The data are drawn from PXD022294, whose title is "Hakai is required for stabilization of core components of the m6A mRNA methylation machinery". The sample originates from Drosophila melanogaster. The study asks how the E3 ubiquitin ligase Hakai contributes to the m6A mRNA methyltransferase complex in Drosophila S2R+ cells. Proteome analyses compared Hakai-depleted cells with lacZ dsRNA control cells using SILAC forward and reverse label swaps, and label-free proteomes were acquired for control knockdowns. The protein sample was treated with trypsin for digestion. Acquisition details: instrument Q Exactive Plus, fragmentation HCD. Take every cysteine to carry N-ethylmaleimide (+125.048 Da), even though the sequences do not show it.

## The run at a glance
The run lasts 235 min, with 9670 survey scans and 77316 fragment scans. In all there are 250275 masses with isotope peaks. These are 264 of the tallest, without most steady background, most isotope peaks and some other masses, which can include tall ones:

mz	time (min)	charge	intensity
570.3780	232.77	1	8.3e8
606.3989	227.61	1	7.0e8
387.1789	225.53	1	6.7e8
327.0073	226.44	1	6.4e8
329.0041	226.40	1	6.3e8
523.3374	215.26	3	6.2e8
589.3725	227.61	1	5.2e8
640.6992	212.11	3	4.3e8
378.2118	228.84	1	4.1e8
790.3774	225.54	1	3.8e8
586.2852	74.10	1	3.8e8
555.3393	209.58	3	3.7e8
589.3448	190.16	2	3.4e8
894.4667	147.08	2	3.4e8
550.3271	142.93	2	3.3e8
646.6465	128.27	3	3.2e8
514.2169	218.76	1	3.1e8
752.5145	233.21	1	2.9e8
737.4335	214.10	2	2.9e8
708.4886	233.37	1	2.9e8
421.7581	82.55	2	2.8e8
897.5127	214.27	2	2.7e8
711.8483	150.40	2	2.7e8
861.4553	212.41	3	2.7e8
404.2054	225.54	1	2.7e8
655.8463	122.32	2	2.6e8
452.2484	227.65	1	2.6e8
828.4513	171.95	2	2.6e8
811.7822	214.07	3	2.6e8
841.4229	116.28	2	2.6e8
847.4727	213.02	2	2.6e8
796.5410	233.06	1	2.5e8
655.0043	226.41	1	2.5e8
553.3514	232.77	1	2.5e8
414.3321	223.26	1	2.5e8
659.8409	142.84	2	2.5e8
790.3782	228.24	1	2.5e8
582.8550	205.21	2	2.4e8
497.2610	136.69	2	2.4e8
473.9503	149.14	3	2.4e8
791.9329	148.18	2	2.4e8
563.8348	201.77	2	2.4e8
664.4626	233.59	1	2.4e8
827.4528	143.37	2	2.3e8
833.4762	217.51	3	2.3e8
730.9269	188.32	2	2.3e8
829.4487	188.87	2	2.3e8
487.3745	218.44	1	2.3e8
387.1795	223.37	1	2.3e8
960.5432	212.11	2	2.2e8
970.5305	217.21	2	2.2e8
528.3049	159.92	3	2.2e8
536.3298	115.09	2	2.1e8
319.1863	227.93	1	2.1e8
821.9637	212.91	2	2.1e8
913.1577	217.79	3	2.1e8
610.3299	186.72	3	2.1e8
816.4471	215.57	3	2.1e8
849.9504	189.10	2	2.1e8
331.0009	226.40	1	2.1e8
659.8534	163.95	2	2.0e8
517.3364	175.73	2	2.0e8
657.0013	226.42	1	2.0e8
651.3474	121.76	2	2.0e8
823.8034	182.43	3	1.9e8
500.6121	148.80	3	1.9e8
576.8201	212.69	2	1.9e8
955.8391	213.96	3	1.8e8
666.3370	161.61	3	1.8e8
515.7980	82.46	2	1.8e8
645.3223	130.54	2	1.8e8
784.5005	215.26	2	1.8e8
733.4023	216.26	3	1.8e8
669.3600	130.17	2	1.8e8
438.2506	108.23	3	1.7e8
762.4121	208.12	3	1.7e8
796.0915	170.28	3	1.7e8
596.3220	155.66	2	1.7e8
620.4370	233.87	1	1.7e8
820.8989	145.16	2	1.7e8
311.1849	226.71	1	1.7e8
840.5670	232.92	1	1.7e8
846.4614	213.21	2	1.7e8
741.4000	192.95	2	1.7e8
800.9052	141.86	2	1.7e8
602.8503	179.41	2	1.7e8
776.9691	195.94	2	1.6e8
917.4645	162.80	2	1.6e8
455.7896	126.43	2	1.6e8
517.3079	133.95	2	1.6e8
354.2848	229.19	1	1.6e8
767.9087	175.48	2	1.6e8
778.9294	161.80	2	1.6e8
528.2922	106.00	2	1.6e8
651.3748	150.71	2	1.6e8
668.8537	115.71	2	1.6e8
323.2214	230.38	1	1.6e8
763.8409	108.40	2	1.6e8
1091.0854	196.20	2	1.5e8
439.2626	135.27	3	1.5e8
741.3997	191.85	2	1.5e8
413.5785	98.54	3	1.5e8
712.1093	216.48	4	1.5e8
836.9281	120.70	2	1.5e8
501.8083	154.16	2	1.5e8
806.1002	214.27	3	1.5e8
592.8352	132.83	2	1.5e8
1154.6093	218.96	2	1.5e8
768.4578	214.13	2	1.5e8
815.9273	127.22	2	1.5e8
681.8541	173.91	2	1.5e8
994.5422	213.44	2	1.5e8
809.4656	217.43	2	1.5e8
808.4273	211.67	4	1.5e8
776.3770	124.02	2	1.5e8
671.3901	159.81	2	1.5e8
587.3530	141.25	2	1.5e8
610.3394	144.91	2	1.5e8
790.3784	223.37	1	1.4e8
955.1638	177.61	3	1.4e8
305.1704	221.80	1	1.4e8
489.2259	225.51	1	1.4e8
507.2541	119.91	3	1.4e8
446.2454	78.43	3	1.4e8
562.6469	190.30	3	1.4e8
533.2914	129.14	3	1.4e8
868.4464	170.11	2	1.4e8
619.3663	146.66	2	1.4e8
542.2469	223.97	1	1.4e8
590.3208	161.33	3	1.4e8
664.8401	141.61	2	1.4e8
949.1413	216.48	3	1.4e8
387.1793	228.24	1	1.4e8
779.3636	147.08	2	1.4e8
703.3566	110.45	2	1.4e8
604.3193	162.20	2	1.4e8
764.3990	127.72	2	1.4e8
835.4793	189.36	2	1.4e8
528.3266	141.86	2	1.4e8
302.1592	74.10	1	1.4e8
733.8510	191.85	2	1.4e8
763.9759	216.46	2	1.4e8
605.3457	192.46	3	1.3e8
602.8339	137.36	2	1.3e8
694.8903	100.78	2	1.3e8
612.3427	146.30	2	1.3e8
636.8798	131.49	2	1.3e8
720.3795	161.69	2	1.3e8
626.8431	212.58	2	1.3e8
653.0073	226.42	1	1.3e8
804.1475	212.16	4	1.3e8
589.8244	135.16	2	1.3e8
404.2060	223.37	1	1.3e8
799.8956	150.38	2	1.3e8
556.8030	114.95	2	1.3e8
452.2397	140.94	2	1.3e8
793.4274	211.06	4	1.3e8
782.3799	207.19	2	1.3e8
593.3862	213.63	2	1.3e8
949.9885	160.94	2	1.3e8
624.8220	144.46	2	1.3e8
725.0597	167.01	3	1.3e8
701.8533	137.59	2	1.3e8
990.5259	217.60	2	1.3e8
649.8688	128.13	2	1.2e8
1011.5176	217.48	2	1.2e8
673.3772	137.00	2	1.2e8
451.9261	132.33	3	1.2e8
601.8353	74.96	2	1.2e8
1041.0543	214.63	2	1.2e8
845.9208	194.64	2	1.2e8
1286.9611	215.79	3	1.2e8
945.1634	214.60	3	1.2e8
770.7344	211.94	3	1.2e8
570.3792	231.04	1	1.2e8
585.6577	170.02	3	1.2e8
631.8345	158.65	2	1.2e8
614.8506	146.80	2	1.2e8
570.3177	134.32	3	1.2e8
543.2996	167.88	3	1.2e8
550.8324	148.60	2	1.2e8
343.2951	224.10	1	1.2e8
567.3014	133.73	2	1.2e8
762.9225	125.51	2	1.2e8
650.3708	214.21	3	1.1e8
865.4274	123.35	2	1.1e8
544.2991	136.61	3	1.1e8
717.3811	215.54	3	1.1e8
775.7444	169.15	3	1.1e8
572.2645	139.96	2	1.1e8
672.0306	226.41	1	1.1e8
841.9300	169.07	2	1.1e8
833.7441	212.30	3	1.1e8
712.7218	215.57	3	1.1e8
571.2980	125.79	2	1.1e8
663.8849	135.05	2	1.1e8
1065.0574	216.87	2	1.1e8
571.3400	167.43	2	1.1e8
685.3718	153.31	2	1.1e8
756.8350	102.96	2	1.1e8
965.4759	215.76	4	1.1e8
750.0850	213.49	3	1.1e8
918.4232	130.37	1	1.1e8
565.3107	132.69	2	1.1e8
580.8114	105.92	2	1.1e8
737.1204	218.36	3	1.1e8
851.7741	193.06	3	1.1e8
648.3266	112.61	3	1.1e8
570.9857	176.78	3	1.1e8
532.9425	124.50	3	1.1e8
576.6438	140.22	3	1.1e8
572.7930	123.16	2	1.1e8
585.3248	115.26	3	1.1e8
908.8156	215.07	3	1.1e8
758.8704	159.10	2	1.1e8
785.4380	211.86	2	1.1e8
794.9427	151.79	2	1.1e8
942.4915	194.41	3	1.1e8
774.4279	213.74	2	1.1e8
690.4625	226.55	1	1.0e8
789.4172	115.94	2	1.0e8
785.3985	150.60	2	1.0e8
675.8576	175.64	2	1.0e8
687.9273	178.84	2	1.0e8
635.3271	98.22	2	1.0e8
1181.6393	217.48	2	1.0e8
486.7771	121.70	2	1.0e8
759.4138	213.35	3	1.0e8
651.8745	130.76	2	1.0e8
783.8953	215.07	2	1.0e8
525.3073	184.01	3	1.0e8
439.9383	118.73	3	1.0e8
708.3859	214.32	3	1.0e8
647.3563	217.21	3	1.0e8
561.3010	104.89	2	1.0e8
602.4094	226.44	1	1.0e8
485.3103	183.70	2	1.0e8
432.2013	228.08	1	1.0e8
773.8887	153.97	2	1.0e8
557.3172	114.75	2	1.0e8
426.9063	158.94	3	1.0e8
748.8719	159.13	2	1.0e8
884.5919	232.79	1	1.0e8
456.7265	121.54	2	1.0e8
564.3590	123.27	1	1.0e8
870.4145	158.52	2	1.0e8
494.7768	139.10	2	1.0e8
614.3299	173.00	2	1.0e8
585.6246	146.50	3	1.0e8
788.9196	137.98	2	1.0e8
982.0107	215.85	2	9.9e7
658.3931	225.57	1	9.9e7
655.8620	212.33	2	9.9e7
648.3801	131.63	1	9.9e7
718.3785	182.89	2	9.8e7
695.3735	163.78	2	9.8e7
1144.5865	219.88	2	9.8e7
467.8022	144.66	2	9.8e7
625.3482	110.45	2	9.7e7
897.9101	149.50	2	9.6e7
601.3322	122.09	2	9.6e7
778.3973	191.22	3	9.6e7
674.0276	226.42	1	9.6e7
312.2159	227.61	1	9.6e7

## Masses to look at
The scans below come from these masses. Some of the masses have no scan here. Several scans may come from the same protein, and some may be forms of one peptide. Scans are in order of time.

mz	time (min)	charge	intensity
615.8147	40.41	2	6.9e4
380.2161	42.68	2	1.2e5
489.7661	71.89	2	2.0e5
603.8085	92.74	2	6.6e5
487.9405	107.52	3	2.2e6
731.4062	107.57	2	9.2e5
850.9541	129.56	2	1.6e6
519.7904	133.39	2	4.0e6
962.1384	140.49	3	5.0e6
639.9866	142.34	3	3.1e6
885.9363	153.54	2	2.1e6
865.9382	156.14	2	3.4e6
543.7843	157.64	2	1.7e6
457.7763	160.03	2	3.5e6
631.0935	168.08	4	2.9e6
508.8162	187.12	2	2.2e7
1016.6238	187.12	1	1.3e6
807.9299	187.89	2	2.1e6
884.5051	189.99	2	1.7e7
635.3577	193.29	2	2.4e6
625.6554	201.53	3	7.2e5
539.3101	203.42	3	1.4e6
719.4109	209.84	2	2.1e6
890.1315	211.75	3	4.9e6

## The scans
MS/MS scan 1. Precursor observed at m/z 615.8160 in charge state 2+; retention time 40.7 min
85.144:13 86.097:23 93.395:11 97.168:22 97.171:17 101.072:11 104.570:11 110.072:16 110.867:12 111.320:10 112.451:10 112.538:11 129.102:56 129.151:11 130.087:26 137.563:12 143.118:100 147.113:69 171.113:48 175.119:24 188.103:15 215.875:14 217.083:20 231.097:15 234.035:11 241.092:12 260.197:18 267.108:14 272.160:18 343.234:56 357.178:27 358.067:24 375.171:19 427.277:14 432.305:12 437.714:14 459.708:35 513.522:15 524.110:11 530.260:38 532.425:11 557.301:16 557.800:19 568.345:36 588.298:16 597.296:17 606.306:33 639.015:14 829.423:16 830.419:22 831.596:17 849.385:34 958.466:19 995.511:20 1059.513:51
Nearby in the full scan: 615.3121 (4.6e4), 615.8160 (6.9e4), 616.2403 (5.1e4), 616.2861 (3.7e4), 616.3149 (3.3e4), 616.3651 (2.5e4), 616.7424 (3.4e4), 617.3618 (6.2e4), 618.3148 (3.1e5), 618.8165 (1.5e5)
Proposed sequence: AVTEM[Oxidation]NPQPVK with an M+1 precursor
ID confidence: confident
Interpreted peaks: 101.072 -> Imm-Q; 129.102 -> y1-H2O; 130.087 -> y1-NH3; 143.118 -> a2; 147.113 -> y1; 171.113 -> b2; 231.097 -> TE internal; 272.160 -> b3; 343.234 -> y3; 530.260 -> y9^2; 568.345 -> y5; 606.306 -> p-H2O^2; 829.423 -> y7; 830.419 -> y7 M+1; 958.466 -> y8; 995.511 -> y9-CH4SO; 1059.513 -> y9

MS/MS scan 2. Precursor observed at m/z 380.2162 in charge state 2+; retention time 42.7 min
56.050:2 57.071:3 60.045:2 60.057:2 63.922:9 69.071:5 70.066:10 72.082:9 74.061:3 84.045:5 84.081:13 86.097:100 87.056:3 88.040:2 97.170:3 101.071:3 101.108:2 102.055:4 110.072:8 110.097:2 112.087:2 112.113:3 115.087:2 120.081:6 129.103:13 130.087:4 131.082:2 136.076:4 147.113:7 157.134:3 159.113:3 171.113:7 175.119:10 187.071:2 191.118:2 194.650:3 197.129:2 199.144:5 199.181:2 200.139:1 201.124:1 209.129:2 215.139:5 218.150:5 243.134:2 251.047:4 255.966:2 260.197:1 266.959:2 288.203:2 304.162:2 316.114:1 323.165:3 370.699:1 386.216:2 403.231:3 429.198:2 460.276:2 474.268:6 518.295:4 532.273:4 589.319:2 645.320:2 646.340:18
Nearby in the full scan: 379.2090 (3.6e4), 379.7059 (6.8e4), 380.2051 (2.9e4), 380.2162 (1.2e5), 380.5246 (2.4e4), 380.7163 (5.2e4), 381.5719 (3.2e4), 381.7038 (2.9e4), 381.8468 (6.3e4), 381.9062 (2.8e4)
Proposed sequence: IGEEIAK
ID confidence: likely
Lower-ranked matches: LGEEIAK [unlikely]
The I/L forms fit the peaks equally well.
Interpreted peaks, taking the likeliest candidate: 84.045 -> Imm-E-H2O; 84.081 -> Imm-K-NH3; 86.097 -> Imm-L/I; 101.108 -> Imm-K; 102.055 -> Imm-E; 129.103 -> y1-H2O; 130.087 -> y1-NH3; 147.113 -> y1; 171.113 -> b2; 187.071 -> GE internal; 200.139 -> y2-H2O; 201.124 -> y2-NH3; 215.139 -> EI-CO internal; 218.150 -> y2; 243.134 -> EI internal; 316.114 -> GEE internal; 429.198 -> b4; 460.276 -> y4; 589.319 -> y5; 646.340 -> y6

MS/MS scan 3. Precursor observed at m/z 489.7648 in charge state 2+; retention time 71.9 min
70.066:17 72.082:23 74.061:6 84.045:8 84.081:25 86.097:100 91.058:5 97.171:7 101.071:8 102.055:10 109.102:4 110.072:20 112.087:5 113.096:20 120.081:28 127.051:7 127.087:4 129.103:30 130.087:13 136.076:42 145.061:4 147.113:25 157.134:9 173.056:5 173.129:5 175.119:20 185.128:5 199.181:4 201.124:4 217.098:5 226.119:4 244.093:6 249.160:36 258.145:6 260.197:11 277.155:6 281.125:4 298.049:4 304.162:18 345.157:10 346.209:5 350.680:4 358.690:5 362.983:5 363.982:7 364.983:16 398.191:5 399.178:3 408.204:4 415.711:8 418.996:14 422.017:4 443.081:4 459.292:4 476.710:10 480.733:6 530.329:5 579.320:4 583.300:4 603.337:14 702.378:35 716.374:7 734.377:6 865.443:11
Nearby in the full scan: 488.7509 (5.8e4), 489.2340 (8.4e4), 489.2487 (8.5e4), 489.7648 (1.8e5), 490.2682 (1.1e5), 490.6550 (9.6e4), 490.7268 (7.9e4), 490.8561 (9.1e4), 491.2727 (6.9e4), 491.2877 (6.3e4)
Proposed sequence: LYGDALAQK
ID confidence: confident
Interpreted peaks: 84.045 -> Imm-Q-NH3; 84.081 -> Imm-K-NH3; 86.097 -> Imm-L/I; 101.071 -> Imm-Q; 129.103 -> y1-H2O; 130.087 -> y1-NH3; 136.076 -> Imm-Y; 147.113 -> y1; 244.093 -> GDA internal; 249.160 -> a2; 258.145 -> y2-NH3; 277.155 -> b2; 346.209 -> y3; 459.292 -> y4; 530.329 -> y5; 702.378 -> y7; 865.443 -> y8

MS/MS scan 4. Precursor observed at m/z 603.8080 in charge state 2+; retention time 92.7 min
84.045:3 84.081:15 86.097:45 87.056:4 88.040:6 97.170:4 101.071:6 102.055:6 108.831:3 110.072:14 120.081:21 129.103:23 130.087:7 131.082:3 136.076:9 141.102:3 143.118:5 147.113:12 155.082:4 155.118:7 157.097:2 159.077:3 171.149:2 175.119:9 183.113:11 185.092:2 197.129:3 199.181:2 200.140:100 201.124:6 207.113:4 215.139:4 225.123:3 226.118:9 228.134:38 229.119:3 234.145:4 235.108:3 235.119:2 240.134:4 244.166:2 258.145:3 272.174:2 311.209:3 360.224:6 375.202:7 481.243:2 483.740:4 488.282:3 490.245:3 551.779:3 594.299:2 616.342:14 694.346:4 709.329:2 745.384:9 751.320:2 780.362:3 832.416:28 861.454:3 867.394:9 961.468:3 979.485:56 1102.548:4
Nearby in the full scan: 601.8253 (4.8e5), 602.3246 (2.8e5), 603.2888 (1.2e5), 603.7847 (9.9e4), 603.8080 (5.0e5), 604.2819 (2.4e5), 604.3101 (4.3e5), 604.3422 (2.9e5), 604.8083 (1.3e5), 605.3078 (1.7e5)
Proposed sequence: NIFSEGAQNVK
ID confidence: confident
Interpreted peaks: 84.045 -> Imm-E-H2O; 84.081 -> Imm-K-NH3; 86.097 -> Imm-L/I; 87.056 -> a1; 101.071 -> Imm-Q; 102.055 -> Imm-E; 120.081 -> Imm-F; 129.103 -> y1-H2O; 130.087 -> y1-NH3; 147.113 -> y1; 200.140 -> a2; 207.113 -> FS-CO internal; 228.134 -> b2; 235.108 -> FS internal; 360.224 -> y3; 375.202 -> b3; 481.243 -> y9-H2O^2; 488.282 -> y4; 490.245 -> y9^2; 616.342 -> y6; 745.384 -> y7; 832.416 -> y8; 961.468 -> y9-H2O; 979.485 -> y9

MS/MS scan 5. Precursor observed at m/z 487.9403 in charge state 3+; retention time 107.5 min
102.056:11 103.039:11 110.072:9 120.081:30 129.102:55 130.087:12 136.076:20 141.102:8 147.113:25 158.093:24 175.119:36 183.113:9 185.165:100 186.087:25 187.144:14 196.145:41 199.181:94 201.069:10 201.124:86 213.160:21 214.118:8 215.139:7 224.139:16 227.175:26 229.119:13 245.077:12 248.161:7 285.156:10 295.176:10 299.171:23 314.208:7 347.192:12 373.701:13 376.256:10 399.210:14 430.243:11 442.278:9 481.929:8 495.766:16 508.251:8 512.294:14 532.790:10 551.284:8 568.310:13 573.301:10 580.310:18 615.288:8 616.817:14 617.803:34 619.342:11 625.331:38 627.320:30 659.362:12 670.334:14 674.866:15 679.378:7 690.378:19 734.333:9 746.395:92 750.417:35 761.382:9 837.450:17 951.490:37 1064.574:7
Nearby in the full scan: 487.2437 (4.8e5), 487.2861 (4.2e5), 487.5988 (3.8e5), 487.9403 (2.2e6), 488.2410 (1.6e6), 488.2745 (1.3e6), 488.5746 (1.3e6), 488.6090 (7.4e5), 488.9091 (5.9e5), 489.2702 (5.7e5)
Proposed sequence: LVNALNFAQDKTK
ID confidence: confident
Interpreted peaks: 120.081 -> Imm-F; 129.102 -> y1-H2O; 130.087 -> y1-NH3; 147.113 -> y1; 185.165 -> a2; 213.160 -> b2; 248.161 -> y2; 285.156 -> VNA internal; 299.171 -> NAL internal; 376.256 -> y3; 532.790 -> y9^2; 568.310 -> y10^2; 616.817 -> y11-NH3^2; 619.342 -> y5; 625.331 -> y11^2; 674.866 -> y12^2; 690.378 -> y6; 837.450 -> y7; 951.490 -> y8; 1064.574 -> y9

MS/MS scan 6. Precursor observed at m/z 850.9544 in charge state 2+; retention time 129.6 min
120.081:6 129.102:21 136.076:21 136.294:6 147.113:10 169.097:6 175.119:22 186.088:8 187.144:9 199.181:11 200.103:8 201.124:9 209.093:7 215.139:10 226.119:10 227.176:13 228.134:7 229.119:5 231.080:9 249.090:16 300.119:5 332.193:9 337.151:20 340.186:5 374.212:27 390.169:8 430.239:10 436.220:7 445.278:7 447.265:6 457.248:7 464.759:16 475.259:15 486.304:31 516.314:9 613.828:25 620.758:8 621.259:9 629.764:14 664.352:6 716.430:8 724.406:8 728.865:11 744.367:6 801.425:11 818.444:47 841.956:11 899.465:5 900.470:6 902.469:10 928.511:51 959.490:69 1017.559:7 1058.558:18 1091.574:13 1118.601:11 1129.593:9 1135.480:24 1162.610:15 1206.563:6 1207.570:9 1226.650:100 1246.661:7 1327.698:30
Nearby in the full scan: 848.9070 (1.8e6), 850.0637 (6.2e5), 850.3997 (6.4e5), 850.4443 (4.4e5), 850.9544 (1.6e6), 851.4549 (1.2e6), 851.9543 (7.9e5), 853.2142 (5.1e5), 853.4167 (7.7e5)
Proposed sequence: LLM[Oxidation]TPAVGTANELAGAR
ID confidence: confident
Interpreted peaks: 169.097 -> PA internal; 175.119 -> y1; 186.088 -> AN internal; 199.181 -> a2; 200.103 -> AGA internal; 227.176 -> b2; 228.134 -> AVG internal; 231.080 -> M[Oxidation]T-H2O internal; 249.090 -> M[Oxidation]T internal; 374.212 -> b3; 447.265 -> a4; 457.248 -> b4-H2O; 475.259 -> b4; 613.828 -> y13^2; 664.352 -> y14^2; 724.406 -> b7-H2O; 728.865 -> y15-H2O^2; 801.425 -> y8; 841.956 -> p-H2O^2; 902.469 -> y9; 959.490 -> y10; 1058.558 -> y11; 1129.593 -> y12; 1226.650 -> y13; 1327.698 -> b13

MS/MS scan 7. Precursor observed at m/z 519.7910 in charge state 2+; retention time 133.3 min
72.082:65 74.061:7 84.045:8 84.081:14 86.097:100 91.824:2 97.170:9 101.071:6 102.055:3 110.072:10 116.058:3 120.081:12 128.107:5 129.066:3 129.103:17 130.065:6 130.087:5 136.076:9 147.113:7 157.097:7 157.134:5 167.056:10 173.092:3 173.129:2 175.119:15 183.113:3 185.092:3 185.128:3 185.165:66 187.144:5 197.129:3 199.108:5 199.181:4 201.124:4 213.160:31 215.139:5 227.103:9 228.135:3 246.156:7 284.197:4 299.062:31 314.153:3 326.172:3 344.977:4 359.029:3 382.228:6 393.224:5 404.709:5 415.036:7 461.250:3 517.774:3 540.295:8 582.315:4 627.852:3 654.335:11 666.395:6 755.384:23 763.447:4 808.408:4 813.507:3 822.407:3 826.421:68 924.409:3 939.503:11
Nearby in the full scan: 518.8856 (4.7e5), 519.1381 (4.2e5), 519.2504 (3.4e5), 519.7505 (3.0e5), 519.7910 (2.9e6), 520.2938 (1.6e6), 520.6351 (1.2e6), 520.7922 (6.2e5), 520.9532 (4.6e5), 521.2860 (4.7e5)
Proposed sequence: VLATNFFAR
ID confidence: confident
Interpreted peaks: 72.082 -> Imm-V; 74.061 -> Imm-T; 86.097 -> Imm-L/I; 120.081 -> Imm-F; 157.134 -> LA-CO internal; 173.092 -> AT internal; 175.119 -> y1; 185.128 -> LA internal; 185.165 -> a2; 213.160 -> b2; 246.156 -> y2; 284.197 -> b3; 393.224 -> y3; 404.709 -> y7-H2O^2; 461.250 -> y8-H2O^2; 540.295 -> y4; 654.335 -> y5; 755.384 -> y6; 808.408 -> y7-H2O; 826.421 -> y7; 939.503 -> y8

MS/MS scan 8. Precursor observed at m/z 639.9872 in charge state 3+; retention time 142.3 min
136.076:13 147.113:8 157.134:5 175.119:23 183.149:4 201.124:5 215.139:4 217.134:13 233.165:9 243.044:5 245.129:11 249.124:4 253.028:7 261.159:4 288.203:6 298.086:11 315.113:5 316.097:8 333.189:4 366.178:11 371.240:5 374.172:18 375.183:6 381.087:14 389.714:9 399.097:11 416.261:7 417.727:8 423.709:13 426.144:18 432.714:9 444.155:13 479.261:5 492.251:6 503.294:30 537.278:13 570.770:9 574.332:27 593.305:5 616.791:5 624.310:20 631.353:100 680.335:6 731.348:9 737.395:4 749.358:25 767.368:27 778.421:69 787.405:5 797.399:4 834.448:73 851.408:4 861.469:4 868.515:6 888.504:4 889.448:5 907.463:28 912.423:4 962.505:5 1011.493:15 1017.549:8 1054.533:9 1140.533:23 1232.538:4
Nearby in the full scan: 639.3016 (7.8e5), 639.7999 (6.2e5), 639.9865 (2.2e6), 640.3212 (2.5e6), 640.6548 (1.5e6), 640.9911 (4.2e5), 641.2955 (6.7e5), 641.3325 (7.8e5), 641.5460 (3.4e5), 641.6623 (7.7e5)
Proposed sequence: VEHLGGSSPFEFGASQLR
ID confidence: confident
Interpreted peaks: 175.119 -> y1; 201.124 -> a2; 217.134 -> PF-CO internal; 245.129 -> PF internal; 288.203 -> y2; 366.178 -> b3; 374.172 -> PFE internal; 375.183 -> b8-H2O^2; 389.714 -> y7^2; 416.261 -> y3; 423.709 -> b9-H2O^2; 432.714 -> b9^2; 479.261 -> b4; 503.294 -> y4; 570.770 -> b11^2; 574.332 -> y5; 593.305 -> b6; 631.353 -> y6; 680.335 -> b7; 749.358 -> b8-H2O; 767.368 -> b8; 778.421 -> y7; 889.448 -> y8-H2O; 907.463 -> y8; 1011.493 -> b10; 1054.533 -> y9; 1140.533 -> b11

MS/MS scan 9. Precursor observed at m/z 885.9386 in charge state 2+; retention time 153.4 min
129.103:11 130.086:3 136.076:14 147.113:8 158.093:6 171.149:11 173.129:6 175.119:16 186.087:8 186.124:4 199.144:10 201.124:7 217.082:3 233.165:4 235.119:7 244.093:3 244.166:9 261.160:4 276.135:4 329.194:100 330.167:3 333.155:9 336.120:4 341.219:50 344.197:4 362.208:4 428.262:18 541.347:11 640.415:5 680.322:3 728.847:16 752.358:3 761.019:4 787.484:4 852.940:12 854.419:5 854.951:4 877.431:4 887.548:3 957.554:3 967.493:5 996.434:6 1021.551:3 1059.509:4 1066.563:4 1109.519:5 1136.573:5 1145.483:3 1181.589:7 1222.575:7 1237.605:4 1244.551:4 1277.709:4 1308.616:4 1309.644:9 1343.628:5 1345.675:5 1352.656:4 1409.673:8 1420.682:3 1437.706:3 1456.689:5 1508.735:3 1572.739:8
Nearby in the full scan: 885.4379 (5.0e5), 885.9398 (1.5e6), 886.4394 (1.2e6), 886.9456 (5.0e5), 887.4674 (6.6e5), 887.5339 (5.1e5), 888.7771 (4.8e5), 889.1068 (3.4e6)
Proposed sequence: VVYGDTDSM[Oxidation]FVLVPGR
ID confidence: confident
Interpreted peaks: 136.076 -> Imm-Y; 158.093 -> y1-NH3; 171.149 -> a2; 175.119 -> y1; 199.144 -> b2; 217.082 -> DT internal; 329.194 -> y3; 336.120 -> YGD internal; 344.197 -> b3-H2O; 362.208 -> b3; 428.262 -> y4; 541.347 -> y5; 640.415 -> y6; 787.484 -> y7; 877.431 -> p-NH3^2; 957.554 -> y9-CH4SO; 1021.551 -> y9; 1136.573 -> y10; 1343.628 -> b12; 1345.675 -> y13-CH4SO; 1352.656 -> y12; 1409.673 -> y13; 1508.735 -> y14-CH4SO; 1572.739 -> y14

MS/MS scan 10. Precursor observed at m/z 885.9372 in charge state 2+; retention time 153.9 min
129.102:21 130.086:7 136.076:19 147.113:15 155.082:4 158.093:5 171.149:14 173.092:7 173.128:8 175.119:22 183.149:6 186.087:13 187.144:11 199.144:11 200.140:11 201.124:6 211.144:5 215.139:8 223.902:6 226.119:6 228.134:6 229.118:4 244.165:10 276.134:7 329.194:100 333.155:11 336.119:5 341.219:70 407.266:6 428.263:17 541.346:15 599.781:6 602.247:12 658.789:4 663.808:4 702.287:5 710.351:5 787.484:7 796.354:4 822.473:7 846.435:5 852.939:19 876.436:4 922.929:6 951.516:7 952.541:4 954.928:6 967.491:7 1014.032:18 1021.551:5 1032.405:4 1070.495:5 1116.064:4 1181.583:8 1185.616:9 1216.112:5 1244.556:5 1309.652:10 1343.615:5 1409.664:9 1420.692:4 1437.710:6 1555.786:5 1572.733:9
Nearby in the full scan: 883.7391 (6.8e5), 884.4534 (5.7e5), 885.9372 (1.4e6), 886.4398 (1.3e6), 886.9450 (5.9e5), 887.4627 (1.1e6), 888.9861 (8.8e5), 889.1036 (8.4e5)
The same precursor as scan 9. The peaks in common include that scan's y1, y3, y4, y5, y7, y9, y13 and y14.
Proposed sequence: VVYGDTDSM[Oxidation]FVLVPGR
ID confidence: confident
Interpreted peaks: 136.076 -> Imm-Y; 158.093 -> y1-NH3; 171.149 -> a2; 175.119 -> y1; 199.144 -> b2; 329.194 -> y3; 336.119 -> YGD internal; 428.263 -> y4; 541.346 -> y5; 787.484 -> y7; 1021.551 -> y9; 1343.615 -> b12; 1409.664 -> y13; 1572.733 -> y14

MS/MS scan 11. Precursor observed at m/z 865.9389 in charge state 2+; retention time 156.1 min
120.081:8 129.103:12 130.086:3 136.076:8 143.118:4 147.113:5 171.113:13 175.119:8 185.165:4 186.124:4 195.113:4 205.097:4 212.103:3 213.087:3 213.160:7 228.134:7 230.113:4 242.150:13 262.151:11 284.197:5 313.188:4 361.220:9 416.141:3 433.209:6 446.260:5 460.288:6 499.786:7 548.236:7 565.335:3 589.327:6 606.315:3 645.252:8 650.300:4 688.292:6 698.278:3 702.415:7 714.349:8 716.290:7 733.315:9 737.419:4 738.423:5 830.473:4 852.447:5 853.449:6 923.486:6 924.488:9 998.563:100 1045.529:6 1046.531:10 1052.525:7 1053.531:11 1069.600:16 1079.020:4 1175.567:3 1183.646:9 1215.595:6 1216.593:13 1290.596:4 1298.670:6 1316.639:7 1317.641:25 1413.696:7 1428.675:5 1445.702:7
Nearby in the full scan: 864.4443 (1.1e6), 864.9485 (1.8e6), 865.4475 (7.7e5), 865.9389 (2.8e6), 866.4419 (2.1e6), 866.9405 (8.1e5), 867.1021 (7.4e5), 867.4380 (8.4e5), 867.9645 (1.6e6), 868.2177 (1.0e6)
Proposed sequence: FGLDDNAPAQLEVVSR
ID confidence: confident
Interpreted peaks: 120.081 -> Imm-F; 143.118 -> GL-CO internal; 171.113 -> GL internal; 175.119 -> y1; 205.097 -> b2; 242.150 -> QL internal; 262.151 -> y2; 313.188 -> AQL internal; 361.220 -> y3; 416.141 -> DDNA internal; 433.209 -> b4; 460.288 -> y4; 499.786 -> y9^2; 548.236 -> b5; 589.327 -> y5; 645.252 -> b6-NH3; 702.415 -> y6; 716.290 -> b7-NH3; 733.315 -> b7; 830.473 -> y7; 998.563 -> y9; 1069.600 -> y10; 1183.646 -> y11; 1298.670 -> y12; 1413.696 -> y13

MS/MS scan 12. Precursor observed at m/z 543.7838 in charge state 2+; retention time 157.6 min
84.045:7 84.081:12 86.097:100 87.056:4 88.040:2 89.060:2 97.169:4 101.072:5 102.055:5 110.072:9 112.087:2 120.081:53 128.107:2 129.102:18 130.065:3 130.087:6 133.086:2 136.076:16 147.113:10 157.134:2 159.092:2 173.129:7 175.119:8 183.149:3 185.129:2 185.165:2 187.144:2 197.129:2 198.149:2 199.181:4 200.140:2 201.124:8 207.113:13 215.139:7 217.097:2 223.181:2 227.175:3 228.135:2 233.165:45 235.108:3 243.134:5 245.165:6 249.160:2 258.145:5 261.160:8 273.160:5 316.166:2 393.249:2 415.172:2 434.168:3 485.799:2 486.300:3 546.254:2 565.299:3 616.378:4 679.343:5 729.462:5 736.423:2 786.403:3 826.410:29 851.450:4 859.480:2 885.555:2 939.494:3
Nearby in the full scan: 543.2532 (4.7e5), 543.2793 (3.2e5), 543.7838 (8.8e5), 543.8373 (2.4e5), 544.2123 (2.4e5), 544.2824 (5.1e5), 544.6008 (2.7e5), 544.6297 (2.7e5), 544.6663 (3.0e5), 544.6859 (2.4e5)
Proposed sequence: FIFNGDFVK
ID confidence: confident
Interpreted peaks: 84.081 -> Imm-K-NH3; 86.097 -> Imm-L/I; 87.056 -> Imm-N; 88.040 -> Imm-D; 120.081 -> Imm-F; 129.102 -> y1-H2O; 130.087 -> y1-NH3; 147.113 -> y1; 233.165 -> a2; 261.160 -> b2; 393.249 -> y3; 434.168 -> FNGD internal; 565.299 -> y5; 679.343 -> y6; 826.410 -> y7; 939.494 -> y8

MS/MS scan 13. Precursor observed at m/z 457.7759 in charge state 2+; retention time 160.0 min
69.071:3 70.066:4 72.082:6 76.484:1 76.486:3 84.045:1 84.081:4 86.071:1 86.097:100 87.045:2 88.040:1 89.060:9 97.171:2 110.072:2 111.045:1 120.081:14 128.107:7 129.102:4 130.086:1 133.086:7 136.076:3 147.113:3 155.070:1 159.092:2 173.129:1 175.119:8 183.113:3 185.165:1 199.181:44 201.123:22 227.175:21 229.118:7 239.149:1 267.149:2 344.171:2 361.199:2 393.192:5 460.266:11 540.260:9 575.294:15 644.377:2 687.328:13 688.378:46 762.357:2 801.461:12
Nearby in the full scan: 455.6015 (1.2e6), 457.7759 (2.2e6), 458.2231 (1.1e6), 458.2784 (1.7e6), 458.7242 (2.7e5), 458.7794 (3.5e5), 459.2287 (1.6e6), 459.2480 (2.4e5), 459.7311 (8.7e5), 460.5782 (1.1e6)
Proposed sequence: ILLDVWR
ID confidence: confident
Interpreted peaks: 72.082 -> Imm-V; 86.097 -> Imm-L/I; 88.040 -> Imm-D; 159.092 -> Imm-W; 175.119 -> y1; 199.181 -> a2; 201.123 -> LD-CO internal; 227.175 -> b2; 229.118 -> LD internal; 344.171 -> y2-NH3; 361.199 -> y2; 460.266 -> y3; 575.294 -> y4; 688.378 -> y5; 801.461 -> y6

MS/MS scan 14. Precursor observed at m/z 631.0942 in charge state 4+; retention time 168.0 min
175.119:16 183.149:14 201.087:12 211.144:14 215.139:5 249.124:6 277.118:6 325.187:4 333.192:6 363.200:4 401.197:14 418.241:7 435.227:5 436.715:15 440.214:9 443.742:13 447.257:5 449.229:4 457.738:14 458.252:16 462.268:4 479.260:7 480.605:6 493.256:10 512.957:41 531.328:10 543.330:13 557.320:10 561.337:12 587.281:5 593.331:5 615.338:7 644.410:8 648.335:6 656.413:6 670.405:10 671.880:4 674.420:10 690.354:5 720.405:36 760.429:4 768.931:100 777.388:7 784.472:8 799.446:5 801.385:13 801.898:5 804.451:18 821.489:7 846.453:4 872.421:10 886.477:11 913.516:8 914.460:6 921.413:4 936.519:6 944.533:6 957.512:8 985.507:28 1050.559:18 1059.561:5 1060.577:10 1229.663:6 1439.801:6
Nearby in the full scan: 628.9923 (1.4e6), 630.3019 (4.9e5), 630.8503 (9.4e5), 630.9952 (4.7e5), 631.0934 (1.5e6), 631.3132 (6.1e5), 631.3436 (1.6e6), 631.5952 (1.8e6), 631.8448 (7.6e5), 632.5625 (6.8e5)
Proposed sequence: unassigned

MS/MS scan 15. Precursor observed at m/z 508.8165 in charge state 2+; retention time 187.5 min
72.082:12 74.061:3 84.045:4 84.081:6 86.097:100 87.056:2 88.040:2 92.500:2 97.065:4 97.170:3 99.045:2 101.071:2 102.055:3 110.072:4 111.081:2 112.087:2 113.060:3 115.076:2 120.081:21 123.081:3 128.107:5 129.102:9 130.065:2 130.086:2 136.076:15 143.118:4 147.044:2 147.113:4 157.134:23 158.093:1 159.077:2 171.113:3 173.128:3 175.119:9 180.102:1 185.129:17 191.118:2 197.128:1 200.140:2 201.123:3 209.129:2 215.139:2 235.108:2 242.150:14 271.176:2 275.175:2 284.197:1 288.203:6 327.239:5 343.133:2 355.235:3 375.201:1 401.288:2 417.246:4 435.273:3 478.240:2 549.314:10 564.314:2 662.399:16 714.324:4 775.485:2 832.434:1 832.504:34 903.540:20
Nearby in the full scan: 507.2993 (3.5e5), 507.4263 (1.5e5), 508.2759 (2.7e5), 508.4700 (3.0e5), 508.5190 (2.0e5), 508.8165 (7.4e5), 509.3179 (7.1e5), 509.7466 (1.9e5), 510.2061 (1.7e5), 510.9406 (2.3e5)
Proposed sequence: IAGLLNFIR
ID confidence: confident
Interpreted peaks: 86.097 -> Imm-L/I; 87.056 -> Imm-N; 112.087 -> Imm-R-NH3; 120.081 -> Imm-F; 143.118 -> GL-CO internal; 157.134 -> a2; 158.093 -> y1-NH3; 171.113 -> GL internal; 175.119 -> y1; 185.129 -> b2; 242.150 -> b3; 271.176 -> y2-NH3; 284.197 -> GLL internal; 288.203 -> y2; 327.239 -> a4; 355.235 -> b4; 375.201 -> LNF internal; 435.273 -> y3; 549.314 -> y4; 662.399 -> y5; 775.485 -> y6; 832.504 -> y7; 903.540 -> y8

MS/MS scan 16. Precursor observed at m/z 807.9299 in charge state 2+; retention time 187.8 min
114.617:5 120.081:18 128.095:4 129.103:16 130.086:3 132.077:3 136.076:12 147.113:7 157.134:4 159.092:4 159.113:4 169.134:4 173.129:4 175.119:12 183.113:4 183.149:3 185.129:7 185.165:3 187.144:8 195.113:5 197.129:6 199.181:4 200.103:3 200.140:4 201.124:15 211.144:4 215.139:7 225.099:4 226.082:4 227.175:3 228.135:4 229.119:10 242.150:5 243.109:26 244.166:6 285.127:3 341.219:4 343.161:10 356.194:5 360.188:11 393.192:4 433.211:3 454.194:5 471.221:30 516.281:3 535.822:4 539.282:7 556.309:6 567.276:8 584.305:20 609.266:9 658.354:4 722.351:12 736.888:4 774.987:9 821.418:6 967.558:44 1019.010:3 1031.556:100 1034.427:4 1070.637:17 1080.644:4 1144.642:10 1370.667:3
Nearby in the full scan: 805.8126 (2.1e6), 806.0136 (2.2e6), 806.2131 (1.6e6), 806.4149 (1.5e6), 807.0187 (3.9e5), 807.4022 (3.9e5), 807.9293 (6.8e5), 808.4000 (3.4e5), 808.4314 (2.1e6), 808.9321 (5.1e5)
Proposed sequence: DLNQLPLVLSEAM[Oxidation]R
ID confidence: confident
Interpreted peaks: 175.119 -> y1; 183.149 -> LP-CO internal; 200.140 -> LN-CO internal; 201.124 -> a2; 211.144 -> LP internal; 228.135 -> LN internal; 229.119 -> b2; 242.150 -> QL internal; 243.109 -> NQ internal; 343.161 -> b3; 356.194 -> LNQ internal; 393.192 -> y3; 454.194 -> b4-NH3; 471.221 -> b4; 516.281 -> y9^2; 556.309 -> a5; 567.276 -> b5-NH3; 584.305 -> b5; 609.266 -> y5; 658.354 -> y6-CH4SO; 722.351 -> y6; 821.418 -> y7; 967.558 -> y9-CH4SO; 1031.556 -> y9; 1080.644 -> y10-CH4SO; 1144.642 -> y10

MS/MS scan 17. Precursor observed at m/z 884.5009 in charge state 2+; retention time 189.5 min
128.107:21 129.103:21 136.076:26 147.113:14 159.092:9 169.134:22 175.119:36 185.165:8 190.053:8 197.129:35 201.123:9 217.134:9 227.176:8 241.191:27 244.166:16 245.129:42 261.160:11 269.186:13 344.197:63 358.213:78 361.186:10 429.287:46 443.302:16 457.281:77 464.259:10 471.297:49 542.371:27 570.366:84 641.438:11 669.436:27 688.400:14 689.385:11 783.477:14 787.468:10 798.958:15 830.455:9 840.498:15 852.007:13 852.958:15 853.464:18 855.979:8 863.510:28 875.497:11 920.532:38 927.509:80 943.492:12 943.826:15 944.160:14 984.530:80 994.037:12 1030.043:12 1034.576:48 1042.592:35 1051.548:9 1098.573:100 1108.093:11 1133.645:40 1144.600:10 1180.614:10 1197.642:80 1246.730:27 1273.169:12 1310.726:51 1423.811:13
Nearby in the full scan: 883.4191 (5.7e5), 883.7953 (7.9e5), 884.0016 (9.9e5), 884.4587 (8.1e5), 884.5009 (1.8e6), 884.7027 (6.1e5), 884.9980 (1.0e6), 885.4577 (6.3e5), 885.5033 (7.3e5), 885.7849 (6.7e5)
Proposed sequence: VPFIIVNGPPGM[Oxidation]QLIR with an M+1 precursor
ID confidence: probable
Lower-ranked matches: VPFIIVNGPP[Oxidation]GMQLIR with an M+1 precursor [unlikely]
The peaks do not settle the modification site.
Interpreted peaks, taking the likeliest candidate: 169.134 -> a2; 175.119 -> y1; 197.129 -> b2; 217.134 -> PF-CO internal; 227.176 -> II internal; 245.129 -> PF internal; 261.160 -> FI internal; 344.197 -> b3; 358.213 -> PFI internal; 429.287 -> a4; 457.281 -> b4; 464.259 -> y8^2; 471.297 -> PFII internal; 542.371 -> a5; 570.366 -> b5; 641.438 -> a6; 669.436 -> b6; 783.477 -> b7; 830.455 -> y7; 840.498 -> b8; 852.007 -> p-CH4SO^2; 863.510 -> y8-CH4SO; 875.497 -> p-NH3^2; 920.532 -> b9-NH3; 927.509 -> y8; 984.530 -> y9; 1034.576 -> y10-CH4SO; 1098.573 -> y10; 1133.645 -> y11-CH4SO; 1180.614 -> y11-NH3; 1197.642 -> y11; 1246.730 -> y12-CH4SO; 1310.726 -> y12; 1423.811 -> y13

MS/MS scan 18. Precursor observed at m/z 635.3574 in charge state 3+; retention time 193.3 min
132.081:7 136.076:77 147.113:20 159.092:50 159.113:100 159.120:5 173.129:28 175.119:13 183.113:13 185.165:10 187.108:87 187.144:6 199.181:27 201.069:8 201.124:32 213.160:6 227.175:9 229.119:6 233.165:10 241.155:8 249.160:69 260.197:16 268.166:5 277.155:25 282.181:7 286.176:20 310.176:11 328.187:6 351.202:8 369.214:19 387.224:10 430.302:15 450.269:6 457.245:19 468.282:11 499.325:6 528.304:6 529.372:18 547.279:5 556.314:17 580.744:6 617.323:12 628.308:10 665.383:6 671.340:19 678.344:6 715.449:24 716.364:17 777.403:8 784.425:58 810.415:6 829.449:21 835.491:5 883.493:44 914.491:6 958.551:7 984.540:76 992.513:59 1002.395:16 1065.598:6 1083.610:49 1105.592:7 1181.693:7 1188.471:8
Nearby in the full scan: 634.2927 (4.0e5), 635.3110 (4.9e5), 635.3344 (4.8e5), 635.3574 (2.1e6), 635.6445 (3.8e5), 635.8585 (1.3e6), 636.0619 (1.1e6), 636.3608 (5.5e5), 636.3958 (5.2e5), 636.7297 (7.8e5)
Proposed sequence: FIHQLLTTDGIEIYLK
ID confidence: unlikely
Interpreted peaks: 136.076 -> Imm-Y; 147.113 -> y1; 233.165 -> a2; 260.197 -> y2; 665.383 -> y5; 835.491 -> y7

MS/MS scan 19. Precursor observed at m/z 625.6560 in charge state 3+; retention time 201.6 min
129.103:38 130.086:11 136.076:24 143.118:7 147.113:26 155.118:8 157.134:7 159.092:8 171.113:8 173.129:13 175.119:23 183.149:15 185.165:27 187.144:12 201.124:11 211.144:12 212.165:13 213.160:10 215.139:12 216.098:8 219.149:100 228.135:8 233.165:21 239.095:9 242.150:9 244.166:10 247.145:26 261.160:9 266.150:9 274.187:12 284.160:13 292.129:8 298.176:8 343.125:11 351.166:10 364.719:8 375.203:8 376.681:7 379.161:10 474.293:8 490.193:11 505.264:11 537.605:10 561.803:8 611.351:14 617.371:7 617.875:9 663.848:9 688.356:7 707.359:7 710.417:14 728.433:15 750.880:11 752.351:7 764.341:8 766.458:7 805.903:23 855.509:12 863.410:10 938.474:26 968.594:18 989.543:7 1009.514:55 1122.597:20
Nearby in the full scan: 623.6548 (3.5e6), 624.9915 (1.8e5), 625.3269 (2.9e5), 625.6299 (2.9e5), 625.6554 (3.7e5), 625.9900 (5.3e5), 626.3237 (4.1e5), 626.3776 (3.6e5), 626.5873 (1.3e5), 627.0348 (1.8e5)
Proposed sequence: FVQSSGFIACVHDLVK
ID confidence: confident
Interpreted peaks: 129.103 -> y1-H2O; 130.086 -> y1-NH3; 147.113 -> y1; 185.165 -> LV-CO internal; 213.160 -> LV internal; 216.098 -> QS internal; 219.149 -> a2; 228.135 -> VQ internal; 233.165 -> FI-CO internal; 247.145 -> b2; 261.160 -> FI internal; 292.129 -> SGF internal; 375.203 -> b3; 379.161 -> SSGF internal; 474.293 -> y4; 505.264 -> y8^2; 561.803 -> y9^2; 611.351 -> y5; 663.848 -> y11^2; 707.359 -> y12^2; 710.417 -> y6; 750.880 -> y13^2; 805.903 -> y14-H2O^2; 938.474 -> y7; 1009.514 -> y8; 1122.597 -> y9

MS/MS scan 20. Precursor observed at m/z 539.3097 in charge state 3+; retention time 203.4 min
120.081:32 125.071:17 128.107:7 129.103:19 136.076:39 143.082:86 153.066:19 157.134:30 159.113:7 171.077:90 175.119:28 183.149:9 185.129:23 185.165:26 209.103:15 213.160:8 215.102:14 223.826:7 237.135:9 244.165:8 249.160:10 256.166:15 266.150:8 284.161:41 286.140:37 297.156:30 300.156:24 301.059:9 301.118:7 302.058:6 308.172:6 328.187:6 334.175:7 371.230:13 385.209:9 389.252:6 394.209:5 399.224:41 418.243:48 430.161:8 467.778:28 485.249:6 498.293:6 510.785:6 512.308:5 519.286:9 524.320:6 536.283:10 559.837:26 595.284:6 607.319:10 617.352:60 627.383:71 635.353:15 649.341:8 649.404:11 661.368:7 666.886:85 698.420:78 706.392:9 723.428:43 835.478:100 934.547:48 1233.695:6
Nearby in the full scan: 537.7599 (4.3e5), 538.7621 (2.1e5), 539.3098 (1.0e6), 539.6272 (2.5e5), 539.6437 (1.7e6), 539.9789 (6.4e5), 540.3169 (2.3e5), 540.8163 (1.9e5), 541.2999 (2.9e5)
Proposed sequence: unassigned

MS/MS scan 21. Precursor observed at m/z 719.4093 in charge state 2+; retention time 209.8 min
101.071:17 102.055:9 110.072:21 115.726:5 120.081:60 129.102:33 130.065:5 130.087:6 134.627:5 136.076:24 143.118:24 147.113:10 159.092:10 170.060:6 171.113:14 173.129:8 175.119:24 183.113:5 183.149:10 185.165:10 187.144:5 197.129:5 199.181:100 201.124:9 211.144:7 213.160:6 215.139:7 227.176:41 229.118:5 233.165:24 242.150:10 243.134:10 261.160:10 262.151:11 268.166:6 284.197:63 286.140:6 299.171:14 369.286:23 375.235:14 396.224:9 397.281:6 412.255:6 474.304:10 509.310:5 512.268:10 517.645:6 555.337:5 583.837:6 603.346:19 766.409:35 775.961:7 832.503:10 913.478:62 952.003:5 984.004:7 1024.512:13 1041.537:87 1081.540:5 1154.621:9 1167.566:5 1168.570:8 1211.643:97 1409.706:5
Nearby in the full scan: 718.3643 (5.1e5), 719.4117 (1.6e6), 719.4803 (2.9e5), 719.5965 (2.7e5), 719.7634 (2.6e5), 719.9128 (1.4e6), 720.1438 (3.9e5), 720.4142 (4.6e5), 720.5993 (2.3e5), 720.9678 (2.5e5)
Proposed sequence: LIGIQFYEVLSR
ID confidence: confident
Interpreted peaks: 101.071 -> Imm-Q; 102.055 -> Imm-E; 120.081 -> Imm-F; 136.076 -> Imm-Y; 143.118 -> IG-CO internal; 171.113 -> IG internal; 173.129 -> LS-CO internal; 175.119 -> y1; 183.113 -> LS-H2O internal; 185.165 -> VL-CO internal; 199.181 -> a2; 201.124 -> LS internal; 213.160 -> VL internal; 227.176 -> b2; 229.118 -> EV internal; 242.150 -> IQ internal; 262.151 -> y2; 284.197 -> b3; 299.171 -> GIQ internal; 369.286 -> a4; 375.235 -> y3; 397.281 -> b4; 412.255 -> IGIQ internal; 474.304 -> y4; 512.268 -> y8-H2O^2; 603.346 -> y5; 766.409 -> y6; 913.478 -> y7; 1024.512 -> y8-NH3; 1041.537 -> y8; 1154.621 -> y9; 1211.643 -> y10

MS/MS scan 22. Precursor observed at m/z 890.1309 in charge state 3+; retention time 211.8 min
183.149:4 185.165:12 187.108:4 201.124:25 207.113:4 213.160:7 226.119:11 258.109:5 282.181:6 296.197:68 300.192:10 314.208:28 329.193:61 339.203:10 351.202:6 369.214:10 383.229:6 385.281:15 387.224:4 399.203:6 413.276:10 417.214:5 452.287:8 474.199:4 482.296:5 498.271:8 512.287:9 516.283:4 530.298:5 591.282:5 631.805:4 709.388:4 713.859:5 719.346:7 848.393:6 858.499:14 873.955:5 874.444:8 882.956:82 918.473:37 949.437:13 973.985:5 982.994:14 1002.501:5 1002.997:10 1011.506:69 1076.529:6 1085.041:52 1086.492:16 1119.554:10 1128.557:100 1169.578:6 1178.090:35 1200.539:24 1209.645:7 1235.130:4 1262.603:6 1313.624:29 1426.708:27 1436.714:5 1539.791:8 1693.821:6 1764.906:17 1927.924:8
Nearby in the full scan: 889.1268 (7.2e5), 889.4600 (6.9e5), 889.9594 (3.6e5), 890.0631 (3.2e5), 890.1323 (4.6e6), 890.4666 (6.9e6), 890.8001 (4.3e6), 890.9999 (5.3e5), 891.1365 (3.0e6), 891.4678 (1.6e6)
Proposed sequence: LSIVSFGEAPQIILNHTEQFDGPR
ID confidence: confident
Interpreted peaks: 185.165 -> IV-CO internal; 187.108 -> VS internal; 201.124 -> b2; 213.160 -> IV internal; 226.119 -> PQ internal; 258.109 -> EQ internal; 282.181 -> SIV-H2O internal; 296.197 -> b3-H2O; 300.192 -> SIV internal; 314.208 -> b3; 329.193 -> y3; 339.203 -> PQI internal; 385.281 -> a4; 387.224 -> SIVS internal; 413.276 -> b4; 452.287 -> PQII internal; 482.296 -> b5-H2O; 713.859 -> y12^2; 719.346 -> y6; 848.393 -> y7; 873.955 -> y15-H2O^2; 874.444 -> y15-NH3^2; 882.956 -> y15^2; 918.473 -> y16^2; 949.437 -> y8; 973.985 -> y17-H2O^2; 982.994 -> y17^2; 1002.501 -> y18-H2O^2; 1002.997 -> y18-NH3^2; 1011.506 -> y18^2; 1076.529 -> y19-NH3^2; 1085.041 -> y19^2; 1086.492 -> y9; 1119.554 -> y20-H2O^2; 1128.557 -> y20^2; 1169.578 -> y21-NH3^2; 1178.090 -> y21^2; 1200.539 -> y10; 1313.624 -> y11; 1426.708 -> y12; 1539.791 -> y13; 1764.906 -> y15

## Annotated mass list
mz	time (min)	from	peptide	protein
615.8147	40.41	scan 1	AVTEM[Oxidation]NPQPVK with an M+1 precursor	PolZ1
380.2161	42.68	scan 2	IGEEIAK (I or L uncertain)	PolZ1
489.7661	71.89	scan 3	LYGDALAQK	RNA polymerase II-associated protein 1 (Q9NHD0)
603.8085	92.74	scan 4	NIFSEGAQNVK	Midasin (A8DYB0)
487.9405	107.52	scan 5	LVNALNFAQDKTK	Midasin (A8DYB0)
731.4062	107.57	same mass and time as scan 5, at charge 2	LVNALNFAQDKTK	Midasin (A8DYB0)
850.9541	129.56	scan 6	LLM[Oxidation]TPAVGTANELAGAR	PolZ1
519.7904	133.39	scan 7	VLATNFFAR	RNA polymerase II-associated protein 1 (Q9NHD0)
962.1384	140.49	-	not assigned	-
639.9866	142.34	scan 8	VEHLGGSSPFEFGASQLR	PolZ1
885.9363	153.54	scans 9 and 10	VVYGDTDSM[Oxidation]FVLVPGR	PolZ1
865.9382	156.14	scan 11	FGLDDNAPAQLEVVSR	RNA polymerase II-associated protein 1 (Q9NHD0)
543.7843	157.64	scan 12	FIFNGDFVK	RNA polymerase II-associated protein 1 (Q9NHD0)
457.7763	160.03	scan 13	ILLDVWR	PolZ1
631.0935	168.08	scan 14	not assigned	-
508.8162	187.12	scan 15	IAGLLNFIR	Midasin (A8DYB0)
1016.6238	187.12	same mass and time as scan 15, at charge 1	IAGLLNFIR	Midasin (A8DYB0)
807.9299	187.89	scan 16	DLNQLPLVLSEAM[Oxidation]R	Midasin (A8DYB0)
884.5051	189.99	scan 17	VPFIIVNGPPGM[Oxidation]QLIR with an M+1 precursor (site uncertain)	PolZ1
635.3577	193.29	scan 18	FIHQLLTTDGIEIYLK (only a guess)	RNA polymerase II-associated protein 1 (Q9NHD0), if the peptide is right
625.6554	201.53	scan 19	FVQSSGFIACVHDLVK	RNA polymerase II-associated protein 1 (Q9NHD0)
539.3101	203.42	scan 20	not assigned	-
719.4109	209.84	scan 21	LIGIQFYEVLSR	PolZ1
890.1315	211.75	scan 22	LSIVSFGEAPQIILNHTEQFDGPR	Midasin (A8DYB0)

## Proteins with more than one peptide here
- Scans 1, 2, 6, 8, 9, 10, 13, 17 and 21: 8 peptides of DNA polymerase zeta catalytic subunit (PolZ1, Q9GSR1). These scans cover residues 1456-1462, 1538-1549, 1629-1646, 1771-1786, 1794-1811, 1943-1958 and 2010-2026 of its 2130 residues.
- Scans 3, 7, 11, 12 and 19: 5 peptides of RNA polymerase II-associated protein 1 (CG32104, Q9NHD0). These scans cover residues 412-427, 781-796, 885-893, 943-951 and 1179-1187 of its 1215 residues. Scan 18 may belong here too.
- Scans 4, 5, 15, 16 and 22: 5 peptides of Midasin (Dmel\CG13185, A8DYB0). These scans cover residues 5361-5406, 5434-5444 and 5504-5517 of its 5526 residues.